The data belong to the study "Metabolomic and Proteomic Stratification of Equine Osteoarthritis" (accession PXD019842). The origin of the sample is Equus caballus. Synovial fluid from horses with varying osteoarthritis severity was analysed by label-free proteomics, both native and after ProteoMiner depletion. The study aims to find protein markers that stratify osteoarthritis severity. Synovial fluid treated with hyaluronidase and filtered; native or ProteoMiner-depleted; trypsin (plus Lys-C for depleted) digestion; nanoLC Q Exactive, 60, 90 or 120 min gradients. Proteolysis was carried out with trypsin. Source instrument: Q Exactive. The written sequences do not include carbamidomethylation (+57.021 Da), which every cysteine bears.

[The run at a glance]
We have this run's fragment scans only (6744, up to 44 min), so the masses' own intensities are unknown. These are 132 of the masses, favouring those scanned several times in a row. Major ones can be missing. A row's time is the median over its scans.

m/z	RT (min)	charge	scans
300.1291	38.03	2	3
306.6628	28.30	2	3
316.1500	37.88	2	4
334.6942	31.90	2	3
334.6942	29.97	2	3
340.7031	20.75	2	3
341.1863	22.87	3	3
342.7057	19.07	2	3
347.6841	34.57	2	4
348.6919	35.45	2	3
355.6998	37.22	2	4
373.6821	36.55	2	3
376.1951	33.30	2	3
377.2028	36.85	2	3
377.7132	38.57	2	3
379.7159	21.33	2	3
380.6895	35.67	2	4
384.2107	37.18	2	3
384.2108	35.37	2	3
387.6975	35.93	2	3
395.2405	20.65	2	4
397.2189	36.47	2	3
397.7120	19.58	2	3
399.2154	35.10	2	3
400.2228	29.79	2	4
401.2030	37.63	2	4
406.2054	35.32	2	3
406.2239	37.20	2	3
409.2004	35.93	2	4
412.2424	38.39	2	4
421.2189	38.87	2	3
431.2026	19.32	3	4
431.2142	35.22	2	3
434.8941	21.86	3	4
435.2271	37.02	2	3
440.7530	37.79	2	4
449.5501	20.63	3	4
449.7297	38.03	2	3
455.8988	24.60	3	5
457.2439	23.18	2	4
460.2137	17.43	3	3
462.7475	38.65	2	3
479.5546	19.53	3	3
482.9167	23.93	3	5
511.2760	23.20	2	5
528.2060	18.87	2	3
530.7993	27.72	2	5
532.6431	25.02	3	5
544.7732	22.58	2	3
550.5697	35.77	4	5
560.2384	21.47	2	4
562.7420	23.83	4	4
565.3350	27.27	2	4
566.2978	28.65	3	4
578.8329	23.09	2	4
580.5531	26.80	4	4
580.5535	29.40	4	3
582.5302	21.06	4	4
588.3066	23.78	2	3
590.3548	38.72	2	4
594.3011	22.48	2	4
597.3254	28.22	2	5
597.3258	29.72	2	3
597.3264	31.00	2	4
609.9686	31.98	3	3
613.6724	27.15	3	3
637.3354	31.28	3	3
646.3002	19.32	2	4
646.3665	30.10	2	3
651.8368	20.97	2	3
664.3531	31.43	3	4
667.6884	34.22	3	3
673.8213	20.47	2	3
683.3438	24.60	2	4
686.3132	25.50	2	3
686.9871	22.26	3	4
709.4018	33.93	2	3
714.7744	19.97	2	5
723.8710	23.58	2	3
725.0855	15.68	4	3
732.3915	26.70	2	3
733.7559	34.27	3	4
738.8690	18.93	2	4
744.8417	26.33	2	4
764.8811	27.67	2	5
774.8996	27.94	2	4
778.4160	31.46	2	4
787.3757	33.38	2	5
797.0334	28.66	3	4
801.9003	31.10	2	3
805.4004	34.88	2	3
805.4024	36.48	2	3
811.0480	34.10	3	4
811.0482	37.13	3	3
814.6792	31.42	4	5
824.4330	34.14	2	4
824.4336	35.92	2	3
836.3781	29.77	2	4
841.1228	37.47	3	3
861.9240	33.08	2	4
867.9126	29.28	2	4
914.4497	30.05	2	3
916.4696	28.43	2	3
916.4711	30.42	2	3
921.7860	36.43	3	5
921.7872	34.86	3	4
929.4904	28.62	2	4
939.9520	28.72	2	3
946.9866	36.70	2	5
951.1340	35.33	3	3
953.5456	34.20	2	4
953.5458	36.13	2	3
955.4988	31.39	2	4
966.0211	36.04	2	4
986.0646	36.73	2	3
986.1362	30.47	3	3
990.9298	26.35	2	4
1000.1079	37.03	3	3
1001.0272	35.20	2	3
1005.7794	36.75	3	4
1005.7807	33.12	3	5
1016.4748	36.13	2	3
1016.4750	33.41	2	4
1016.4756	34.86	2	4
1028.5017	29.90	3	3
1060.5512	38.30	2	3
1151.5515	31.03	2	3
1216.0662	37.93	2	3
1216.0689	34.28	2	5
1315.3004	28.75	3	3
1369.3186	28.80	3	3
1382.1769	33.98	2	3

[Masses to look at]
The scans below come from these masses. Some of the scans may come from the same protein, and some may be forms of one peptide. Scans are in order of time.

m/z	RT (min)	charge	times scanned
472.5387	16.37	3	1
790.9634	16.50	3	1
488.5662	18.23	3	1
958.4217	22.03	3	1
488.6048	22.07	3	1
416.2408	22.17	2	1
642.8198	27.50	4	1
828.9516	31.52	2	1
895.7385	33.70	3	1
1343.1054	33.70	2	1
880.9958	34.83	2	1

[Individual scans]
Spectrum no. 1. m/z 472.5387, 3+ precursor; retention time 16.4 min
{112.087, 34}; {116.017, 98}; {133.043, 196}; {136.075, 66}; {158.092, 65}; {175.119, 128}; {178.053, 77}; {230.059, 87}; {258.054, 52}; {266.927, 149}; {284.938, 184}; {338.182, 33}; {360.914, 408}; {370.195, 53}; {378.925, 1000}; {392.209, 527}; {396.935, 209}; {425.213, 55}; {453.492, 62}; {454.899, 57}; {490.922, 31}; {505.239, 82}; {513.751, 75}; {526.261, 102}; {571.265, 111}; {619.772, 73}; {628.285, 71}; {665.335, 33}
Fragment matches: 175.119 is y1+, 338.182 is y2+, 425.213 is y3+, 526.261 is y4+, 392.209 is y6++, 513.751 is y8++, 571.265 is y9++, 628.285 is y10++, 158.092 is y1-NH3+, 665.335 is y5-NH3+, 505.239 is y8-NH3++, 619.772 is y10-NH3++, 258.054 is b2-NH3+, 133.043 is a1+, 112.087 is imm(R-NH3), 136.075 is imm(Y)
Assignment: CNDQDTRTSYR, probability 99%

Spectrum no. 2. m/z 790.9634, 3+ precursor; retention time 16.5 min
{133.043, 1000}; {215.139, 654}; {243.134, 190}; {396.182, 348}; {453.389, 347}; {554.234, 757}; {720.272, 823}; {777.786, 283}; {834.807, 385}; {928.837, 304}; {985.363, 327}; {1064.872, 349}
Fragment matches: 396.182 is y6++, 554.234 is y9++, 720.272 is y12++, 777.786 is y13++, 834.807 is y14++, 1064.872 is y18++, 243.134 is b2+, 215.139 is a2+, 133.043 is imm(C(cam))
Assignment: LECNGENDCGDNSDERNCGR, probability 90%

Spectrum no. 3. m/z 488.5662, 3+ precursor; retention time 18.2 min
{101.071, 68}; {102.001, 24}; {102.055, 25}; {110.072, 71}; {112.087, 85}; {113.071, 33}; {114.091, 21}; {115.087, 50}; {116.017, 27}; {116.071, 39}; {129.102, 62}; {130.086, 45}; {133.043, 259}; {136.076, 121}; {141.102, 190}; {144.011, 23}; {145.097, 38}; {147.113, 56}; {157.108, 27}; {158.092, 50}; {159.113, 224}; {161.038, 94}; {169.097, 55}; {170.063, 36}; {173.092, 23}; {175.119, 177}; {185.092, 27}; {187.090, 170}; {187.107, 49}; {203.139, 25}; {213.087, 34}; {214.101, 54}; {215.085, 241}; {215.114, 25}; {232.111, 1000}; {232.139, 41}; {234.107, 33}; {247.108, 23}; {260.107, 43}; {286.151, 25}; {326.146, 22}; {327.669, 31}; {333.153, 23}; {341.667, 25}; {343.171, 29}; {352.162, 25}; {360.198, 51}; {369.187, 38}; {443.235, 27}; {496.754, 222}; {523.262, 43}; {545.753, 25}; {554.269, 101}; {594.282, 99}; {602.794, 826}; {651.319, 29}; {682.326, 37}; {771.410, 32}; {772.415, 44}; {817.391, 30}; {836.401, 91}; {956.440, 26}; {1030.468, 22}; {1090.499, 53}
Fragment matches: 175.119 is y1+, 232.139 is y2+, 360.198 is y3+, 523.262 is y4+, 651.319 is y5+, 836.401 is y7+, 496.754 is y8++, 554.269 is y9++, 602.794 is y10++, 260.107 is b2+, 157.108 is y1-H2O+, 158.092 is y1-NH3+, 215.114 is y2-NH3+, 343.171 is y3-NH3+, 1090.499 is y9-NH3+, 545.753 is y9-NH3++, 594.282 is y10-NH3++, 133.043 is a1+, 232.111 is a2+, 185.092 is int(PD-CO), 213.087 is int(PD), 369.187 is int(PDR), 682.326 is int(PDRGQQ), 101.071 is imm(Q), 112.087 is imm(R-NH3), 136.076 is imm(Y)
Assignment: CVPDRGQQYQGR, probability 99%

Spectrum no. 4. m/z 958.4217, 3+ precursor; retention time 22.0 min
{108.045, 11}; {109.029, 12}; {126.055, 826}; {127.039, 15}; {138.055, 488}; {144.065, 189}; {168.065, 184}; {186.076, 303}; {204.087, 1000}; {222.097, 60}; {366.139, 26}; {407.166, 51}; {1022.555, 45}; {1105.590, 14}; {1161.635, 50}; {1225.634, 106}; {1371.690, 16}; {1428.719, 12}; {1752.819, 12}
Fragment matches: no assignments
Assignment: no peptide assigned

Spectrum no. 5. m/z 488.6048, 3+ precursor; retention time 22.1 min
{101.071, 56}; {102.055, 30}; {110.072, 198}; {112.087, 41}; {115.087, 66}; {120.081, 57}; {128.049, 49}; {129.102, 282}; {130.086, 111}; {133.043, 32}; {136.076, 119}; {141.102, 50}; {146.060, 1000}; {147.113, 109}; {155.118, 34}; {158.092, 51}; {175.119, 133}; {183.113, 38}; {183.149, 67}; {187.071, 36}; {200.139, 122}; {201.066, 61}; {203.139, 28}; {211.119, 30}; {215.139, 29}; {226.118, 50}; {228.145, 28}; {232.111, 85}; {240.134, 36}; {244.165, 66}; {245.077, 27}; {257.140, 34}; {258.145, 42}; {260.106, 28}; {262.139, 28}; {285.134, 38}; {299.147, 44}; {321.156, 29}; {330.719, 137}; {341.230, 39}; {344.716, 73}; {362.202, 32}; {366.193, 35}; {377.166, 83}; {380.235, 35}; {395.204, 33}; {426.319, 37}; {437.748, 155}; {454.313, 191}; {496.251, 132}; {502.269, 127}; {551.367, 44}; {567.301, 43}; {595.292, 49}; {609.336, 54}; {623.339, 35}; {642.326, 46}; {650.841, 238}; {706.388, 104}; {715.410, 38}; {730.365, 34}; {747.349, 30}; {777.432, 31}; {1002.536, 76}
Fragment matches: 147.113 is y1+, 362.202 is y3+, 228.145 is b2+, 341.230 is b3+, 454.313 is b4+, 551.367 is b5+, 344.716 is b6++, 380.235 is b7++, 437.748 is b8++, 502.269 is b9++, 129.102 is y1-H2O+, 130.086 is y1-NH3+, 258.145 is y2-NH3+, 211.119 is b2-NH3+, 650.841 is b12-NH3++, 426.319 is a4+, 101.071 is imm(Q), 102.055 is imm(E), 110.072 is imm(H), 112.087 is imm(R-NH3)
Assignment: ARLLPHADEVSQK, probability 99%

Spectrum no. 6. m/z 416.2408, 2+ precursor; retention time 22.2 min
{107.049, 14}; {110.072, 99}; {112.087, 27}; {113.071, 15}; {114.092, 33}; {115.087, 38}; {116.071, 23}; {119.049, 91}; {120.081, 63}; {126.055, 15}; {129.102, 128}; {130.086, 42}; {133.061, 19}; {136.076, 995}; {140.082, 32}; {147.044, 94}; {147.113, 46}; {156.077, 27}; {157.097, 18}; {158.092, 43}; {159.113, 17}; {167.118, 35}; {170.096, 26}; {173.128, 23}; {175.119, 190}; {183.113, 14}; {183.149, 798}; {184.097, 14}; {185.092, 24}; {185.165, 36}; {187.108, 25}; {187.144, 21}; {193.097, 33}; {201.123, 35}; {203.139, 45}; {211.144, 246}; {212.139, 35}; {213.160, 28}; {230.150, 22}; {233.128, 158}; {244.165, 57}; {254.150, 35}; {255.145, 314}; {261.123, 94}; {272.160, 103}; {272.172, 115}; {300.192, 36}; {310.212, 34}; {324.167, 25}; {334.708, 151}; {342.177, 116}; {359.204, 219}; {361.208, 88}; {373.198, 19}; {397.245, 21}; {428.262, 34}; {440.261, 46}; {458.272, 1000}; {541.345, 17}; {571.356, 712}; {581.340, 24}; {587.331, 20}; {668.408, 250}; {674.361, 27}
Fragment matches: 175.119 is y1+, 272.172 is y2+, 359.204 is y3+, 458.272 is y4+, 571.356 is y5+, 668.408 is y6+, 334.708 is y6++, 261.123 is b2+, 158.092 is y1-NH3+, 255.145 is y2-NH3+, 342.177 is y3-NH3+, 440.261 is y4-H2O+, 233.128 is a2+, 157.097 is int(SP-CO), 159.113 is int(VS-CO), 183.149 is int(PI-CO), 185.092 is int(SP), 185.165 is int(IV-CO), 187.108 is int(VS), 211.144 is int(PI), 213.160 is int(IV), 300.192 is int(IVS), 310.212 is int(PIV), 397.245 is int(PIVS), 112.087 is imm(R-NH3), 136.076 is imm(Y)
Assignment: YPIVSPR, probability 99%

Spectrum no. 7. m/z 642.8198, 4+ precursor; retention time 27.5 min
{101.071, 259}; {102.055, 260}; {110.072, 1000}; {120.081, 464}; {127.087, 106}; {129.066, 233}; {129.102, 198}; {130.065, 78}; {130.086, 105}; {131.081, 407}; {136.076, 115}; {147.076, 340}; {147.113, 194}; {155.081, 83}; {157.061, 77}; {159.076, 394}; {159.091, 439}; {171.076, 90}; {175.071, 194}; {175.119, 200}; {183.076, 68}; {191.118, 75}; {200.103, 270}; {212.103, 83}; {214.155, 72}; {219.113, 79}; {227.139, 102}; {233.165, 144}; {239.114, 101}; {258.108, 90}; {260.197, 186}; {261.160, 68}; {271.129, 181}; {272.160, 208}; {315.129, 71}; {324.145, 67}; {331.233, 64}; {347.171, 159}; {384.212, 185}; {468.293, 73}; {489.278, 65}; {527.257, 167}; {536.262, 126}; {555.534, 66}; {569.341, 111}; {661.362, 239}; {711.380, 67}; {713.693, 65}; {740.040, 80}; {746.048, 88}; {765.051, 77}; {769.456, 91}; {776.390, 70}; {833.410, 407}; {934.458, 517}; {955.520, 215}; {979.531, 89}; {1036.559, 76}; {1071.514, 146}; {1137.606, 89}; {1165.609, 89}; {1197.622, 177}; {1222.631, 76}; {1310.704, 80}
Fragment matches: 175.119 is y1+, 489.278 is y4+, 661.362 is y6+, 776.390 is y7+, 833.410 is y8+, 934.458 is y9+, 1071.514 is y10+, 536.262 is y10++, 713.693 is y19+++, 746.048 is y20+++, 765.051 is y21+++, 175.071 is b2+, 527.257 is y10-H2O++, 157.061 is b2-H2O+, 258.108 is b3-H2O+, 315.129 is b4-H2O+, 147.076 is a2+, 127.087 is int(GP-CO), 155.081 is int(GP), 212.103 is int(GPG), 239.114 is int(HT), 324.145 is int(WH), 101.071 is imm(Q), 102.055 is imm(E), 110.072 is imm(H), 159.091 is imm(W)
Assignment: SSTGPGEQLRNALWHTGDTASQVR, probability 90%
Apparently also in the isolation window: SALFAQINQGESITHALK (3+, m/z 643.35): 147.113 is y1+, 159.076 is b2+, 260.197 is y2+, 272.160 is b3+, 331.233 is y3+, 468.293 is y4+, 569.341 is y5+, 769.456 is y7+, 955.520 is y9+, 1197.622 is y11+, 1310.704 is y12+

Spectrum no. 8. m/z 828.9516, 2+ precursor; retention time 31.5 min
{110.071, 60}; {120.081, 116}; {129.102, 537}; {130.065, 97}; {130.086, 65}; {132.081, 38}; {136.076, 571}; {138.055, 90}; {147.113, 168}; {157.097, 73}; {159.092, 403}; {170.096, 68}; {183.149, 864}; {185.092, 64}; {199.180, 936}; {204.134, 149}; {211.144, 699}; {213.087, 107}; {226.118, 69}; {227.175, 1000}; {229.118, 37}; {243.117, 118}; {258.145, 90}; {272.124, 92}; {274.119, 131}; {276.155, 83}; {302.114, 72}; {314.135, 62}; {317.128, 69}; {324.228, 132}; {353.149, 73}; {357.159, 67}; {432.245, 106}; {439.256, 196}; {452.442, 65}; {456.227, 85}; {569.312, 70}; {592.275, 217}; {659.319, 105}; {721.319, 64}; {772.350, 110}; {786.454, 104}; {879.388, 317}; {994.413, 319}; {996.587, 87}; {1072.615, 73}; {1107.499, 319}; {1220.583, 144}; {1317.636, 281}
Fragment matches: 147.113 is y1+, 276.155 is y2+, 432.245 is y4+, 592.275 is y5+, 721.319 is y6+, 879.388 is y8+, 994.413 is y9+, 1107.499 is y10+, 1220.583 is y11+, 1317.636 is y12+, 659.319 is y12++, 227.175 is b2+, 129.102 is y1-H2O+, 130.086 is y1-NH3+, 258.145 is y2-H2O+, 199.180 is a2+, 157.097 is int(GV), 183.149 is int(IP-CO), 211.144 is int(IP), 229.118 is int(LD), 317.128 is int(CGV), 324.228 is int(LIP), 439.256 is int(PLLD)
Assignment: LLIPLLDGTECGVEK, probability 99%

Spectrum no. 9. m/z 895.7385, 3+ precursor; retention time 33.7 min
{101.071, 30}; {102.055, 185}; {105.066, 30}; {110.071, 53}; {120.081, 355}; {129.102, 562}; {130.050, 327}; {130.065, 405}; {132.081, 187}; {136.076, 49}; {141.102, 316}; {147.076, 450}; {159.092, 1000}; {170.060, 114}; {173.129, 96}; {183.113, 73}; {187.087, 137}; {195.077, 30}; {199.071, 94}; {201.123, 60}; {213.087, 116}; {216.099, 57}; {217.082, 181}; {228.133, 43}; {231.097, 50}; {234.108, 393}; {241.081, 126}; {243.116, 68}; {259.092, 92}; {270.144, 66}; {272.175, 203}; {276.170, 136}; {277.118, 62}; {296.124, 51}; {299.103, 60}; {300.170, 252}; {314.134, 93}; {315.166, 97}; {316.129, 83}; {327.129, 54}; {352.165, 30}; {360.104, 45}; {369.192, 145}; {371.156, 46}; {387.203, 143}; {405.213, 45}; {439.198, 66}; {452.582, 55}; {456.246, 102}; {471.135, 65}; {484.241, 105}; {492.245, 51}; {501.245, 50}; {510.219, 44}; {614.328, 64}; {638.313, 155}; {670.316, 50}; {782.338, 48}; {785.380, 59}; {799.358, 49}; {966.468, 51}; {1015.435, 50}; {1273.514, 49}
Fragment matches: 147.076 is y1+, 234.108 is y2+, 510.219 is y4+, 638.313 is y5+, 785.380 is y6+, 1015.435 is y8+, 1273.514 is y10+, 300.170 is b2+, 387.203 is b3+, 614.328 is b5+, 130.050 is y1-NH3+, 216.099 is y2-H2O+, 217.082 is y2-NH3+, 369.192 is b3-H2O+, 966.468 is b9-H2O+, 272.175 is a2+, 173.129 is int(SL-CO), 183.113 is int(SL-H2O), 201.123 is int(SL), 213.087 is int(PD), 228.133 is int(LN), 231.097 is int(EE-CO), 241.081 is int(EE-H2O), 259.092 is int(EE), 276.170 is int(FK), 277.118 is int(FE), 296.124 is int(PDT-H2O), 314.134 is int(PDT), 315.166 is int(SLN), 316.129 is int(WE), 327.129 is int(NPD), 360.104 is int(EDD), 371.156 is int(PDTG), 405.213 is int(KFE), 484.241 is int(PDTGL), 492.245 is int(KFES), 501.245 is int(WSLN), 670.316 is int(PDTGLW), 101.071 is imm(Q), 102.055 is imm(E), 120.081 is imm(F), 159.092 is imm(W)
Assignment: LWSLNPDTGLWEEEDDFKFESQ, probability 90%

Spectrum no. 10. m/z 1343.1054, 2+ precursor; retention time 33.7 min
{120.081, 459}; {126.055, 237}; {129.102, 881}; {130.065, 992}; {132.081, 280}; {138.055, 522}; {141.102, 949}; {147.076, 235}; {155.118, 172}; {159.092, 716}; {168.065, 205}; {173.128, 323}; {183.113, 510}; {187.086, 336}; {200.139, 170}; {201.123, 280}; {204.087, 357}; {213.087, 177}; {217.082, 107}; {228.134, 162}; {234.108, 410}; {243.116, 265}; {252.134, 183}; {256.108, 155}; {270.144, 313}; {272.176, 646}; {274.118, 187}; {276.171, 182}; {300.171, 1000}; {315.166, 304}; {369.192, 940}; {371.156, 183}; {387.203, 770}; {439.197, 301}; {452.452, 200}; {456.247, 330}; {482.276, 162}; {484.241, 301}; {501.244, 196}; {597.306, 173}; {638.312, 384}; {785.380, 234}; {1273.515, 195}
Same neutral mass as scan 9, at another charge and at about the same time. Recurring here: that scan's b2+, b3+, y1+, y2+, y5+, y6+ and y10+.
Fragment matches: 147.076 is y1+, 234.108 is y2+, 638.312 is y5+, 785.380 is y6+, 1273.515 is y10+, 300.171 is b2+, 387.203 is b3+, 217.082 is y2-NH3+, 369.192 is b3-H2O+, 482.276 is b4-H2O+, 597.306 is b5-NH3+, 272.176 is a2+, 315.166 is int(SLN), 371.156 is int(PDTG), 484.241 is int(PDTGL), 501.244 is int(WSLN), 120.081 is imm(F), 159.092 is imm(W)
Assignment: LWSLNPDTGLWEEEDDFKFESQ, probability 90%

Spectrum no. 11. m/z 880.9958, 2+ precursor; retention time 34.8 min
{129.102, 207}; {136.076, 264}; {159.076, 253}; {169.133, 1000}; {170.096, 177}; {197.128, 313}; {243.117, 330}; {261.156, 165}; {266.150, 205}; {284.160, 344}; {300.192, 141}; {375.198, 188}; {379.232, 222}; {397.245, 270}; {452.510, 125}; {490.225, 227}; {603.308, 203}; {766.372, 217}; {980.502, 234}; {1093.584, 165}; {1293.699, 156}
Fragment matches: 261.156 is y2+, 375.198 is y3+, 490.225 is y4+, 603.308 is y5+, 766.372 is y6+, 980.502 is y8+, 1093.584 is y9+, 1293.699 is y11+, 159.076 is b2+, 129.102 is y1-H2O+, 266.150 is int(PVS-H2O), 284.160 is int(PVS), 300.192 is int(VSL), 397.245 is int(LPVS), 136.076 is imm(Y)
Assignment: TGLPVSLLTLYLDNNK, probability 99%

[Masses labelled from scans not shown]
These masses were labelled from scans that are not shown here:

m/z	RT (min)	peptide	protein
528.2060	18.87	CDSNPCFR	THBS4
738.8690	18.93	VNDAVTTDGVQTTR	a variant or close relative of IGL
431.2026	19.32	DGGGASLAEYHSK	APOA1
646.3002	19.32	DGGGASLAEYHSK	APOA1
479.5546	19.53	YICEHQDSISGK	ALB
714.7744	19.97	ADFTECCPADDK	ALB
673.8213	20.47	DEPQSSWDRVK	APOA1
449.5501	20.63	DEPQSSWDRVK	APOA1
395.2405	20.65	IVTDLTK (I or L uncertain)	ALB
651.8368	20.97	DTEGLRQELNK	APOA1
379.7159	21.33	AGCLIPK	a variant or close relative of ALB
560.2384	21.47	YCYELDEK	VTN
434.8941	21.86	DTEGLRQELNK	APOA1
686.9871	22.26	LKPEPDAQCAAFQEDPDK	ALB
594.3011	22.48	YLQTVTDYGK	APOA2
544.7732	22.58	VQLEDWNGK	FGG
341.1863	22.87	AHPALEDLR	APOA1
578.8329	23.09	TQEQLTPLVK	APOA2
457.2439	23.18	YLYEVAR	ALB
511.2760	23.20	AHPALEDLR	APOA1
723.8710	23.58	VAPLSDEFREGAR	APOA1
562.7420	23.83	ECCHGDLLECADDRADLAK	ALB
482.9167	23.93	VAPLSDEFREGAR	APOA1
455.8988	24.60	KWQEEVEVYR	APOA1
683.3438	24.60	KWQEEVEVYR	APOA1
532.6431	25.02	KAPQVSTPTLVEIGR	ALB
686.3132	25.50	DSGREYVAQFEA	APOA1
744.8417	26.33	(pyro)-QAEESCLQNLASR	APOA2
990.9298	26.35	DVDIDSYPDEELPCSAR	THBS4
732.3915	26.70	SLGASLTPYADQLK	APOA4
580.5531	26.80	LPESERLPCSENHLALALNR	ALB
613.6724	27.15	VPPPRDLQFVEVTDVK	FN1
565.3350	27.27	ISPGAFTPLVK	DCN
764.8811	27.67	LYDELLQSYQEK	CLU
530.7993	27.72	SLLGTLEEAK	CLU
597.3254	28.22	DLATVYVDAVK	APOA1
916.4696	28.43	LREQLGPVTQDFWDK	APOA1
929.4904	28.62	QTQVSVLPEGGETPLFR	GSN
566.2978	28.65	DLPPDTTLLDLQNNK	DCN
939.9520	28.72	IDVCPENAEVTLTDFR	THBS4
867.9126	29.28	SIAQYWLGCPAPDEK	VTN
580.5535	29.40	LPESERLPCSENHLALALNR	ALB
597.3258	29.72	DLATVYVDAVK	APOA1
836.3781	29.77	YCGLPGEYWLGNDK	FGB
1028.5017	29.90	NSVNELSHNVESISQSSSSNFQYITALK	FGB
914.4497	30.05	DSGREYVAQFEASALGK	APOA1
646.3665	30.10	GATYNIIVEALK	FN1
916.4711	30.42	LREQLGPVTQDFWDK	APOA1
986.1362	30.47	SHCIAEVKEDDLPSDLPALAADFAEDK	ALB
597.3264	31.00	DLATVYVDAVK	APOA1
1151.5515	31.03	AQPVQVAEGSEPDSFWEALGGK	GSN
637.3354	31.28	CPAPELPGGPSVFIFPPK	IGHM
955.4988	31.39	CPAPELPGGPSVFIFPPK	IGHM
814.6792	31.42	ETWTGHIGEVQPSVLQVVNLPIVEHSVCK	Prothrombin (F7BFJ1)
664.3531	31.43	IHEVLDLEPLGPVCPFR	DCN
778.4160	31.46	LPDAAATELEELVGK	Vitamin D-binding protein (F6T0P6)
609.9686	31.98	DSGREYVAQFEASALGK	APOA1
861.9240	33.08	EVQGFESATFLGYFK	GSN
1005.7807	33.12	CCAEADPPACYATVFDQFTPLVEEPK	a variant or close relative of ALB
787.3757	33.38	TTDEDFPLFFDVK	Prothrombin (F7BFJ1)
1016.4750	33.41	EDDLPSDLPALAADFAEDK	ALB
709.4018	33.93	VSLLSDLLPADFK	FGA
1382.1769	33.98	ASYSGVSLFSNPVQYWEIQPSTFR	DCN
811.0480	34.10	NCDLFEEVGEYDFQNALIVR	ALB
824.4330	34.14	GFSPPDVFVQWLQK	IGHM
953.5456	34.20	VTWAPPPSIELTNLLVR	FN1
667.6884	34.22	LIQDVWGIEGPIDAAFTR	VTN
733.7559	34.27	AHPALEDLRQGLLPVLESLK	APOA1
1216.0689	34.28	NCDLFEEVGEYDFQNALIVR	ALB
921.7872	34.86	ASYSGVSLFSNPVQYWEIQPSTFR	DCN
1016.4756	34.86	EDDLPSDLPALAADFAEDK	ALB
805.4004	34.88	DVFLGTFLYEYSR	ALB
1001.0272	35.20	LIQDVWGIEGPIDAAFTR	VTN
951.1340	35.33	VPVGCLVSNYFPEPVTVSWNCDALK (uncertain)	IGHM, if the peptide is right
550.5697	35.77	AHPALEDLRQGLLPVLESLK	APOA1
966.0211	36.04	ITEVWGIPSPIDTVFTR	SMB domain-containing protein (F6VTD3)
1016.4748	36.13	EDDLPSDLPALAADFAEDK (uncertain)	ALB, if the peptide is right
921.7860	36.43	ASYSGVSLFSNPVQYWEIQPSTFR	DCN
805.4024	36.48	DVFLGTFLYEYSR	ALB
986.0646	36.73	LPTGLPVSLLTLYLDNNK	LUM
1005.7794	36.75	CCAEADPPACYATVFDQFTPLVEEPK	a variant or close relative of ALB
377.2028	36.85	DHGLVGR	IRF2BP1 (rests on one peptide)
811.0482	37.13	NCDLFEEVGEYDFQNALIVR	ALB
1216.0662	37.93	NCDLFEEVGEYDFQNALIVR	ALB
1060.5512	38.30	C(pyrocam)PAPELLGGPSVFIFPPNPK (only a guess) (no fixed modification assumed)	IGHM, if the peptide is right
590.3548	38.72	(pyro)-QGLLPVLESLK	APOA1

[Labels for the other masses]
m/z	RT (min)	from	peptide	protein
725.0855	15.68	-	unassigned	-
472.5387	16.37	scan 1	CNDQDTRTSYR	FN1
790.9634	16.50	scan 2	LECNGENDCGDNSDERNCGR	Complement component C6 (A0A5F5PZ48)
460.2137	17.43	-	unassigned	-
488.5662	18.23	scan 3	CVPDRGQQYQGR	Prothrombin (F7BFJ1)
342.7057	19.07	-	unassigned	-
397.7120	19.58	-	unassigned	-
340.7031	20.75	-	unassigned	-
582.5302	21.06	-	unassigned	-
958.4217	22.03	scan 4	unassigned	-
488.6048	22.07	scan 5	ARLLPHADEVSQK	APOA4
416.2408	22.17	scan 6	YPIVSPR	ACAN
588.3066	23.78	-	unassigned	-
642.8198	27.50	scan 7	SSTGPGEQLRNALWHTGDTASQVR	COMP
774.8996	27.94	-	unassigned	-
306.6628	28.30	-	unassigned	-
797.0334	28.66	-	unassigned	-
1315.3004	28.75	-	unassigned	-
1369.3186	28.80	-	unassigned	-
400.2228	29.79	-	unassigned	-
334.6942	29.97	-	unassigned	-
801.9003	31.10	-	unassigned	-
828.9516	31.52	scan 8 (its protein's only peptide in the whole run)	LLIPLLDGTECGVEK	ADAMTS13 (rests on one peptide)
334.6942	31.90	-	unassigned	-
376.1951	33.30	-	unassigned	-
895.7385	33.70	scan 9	LWSLNPDTGLWEEEDDFKFESQ	CILP
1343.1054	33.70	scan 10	LWSLNPDTGLWEEEDDFKFESQ	CILP
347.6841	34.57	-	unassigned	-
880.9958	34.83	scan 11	TGLPVSLLTLYLDNNK	LUM
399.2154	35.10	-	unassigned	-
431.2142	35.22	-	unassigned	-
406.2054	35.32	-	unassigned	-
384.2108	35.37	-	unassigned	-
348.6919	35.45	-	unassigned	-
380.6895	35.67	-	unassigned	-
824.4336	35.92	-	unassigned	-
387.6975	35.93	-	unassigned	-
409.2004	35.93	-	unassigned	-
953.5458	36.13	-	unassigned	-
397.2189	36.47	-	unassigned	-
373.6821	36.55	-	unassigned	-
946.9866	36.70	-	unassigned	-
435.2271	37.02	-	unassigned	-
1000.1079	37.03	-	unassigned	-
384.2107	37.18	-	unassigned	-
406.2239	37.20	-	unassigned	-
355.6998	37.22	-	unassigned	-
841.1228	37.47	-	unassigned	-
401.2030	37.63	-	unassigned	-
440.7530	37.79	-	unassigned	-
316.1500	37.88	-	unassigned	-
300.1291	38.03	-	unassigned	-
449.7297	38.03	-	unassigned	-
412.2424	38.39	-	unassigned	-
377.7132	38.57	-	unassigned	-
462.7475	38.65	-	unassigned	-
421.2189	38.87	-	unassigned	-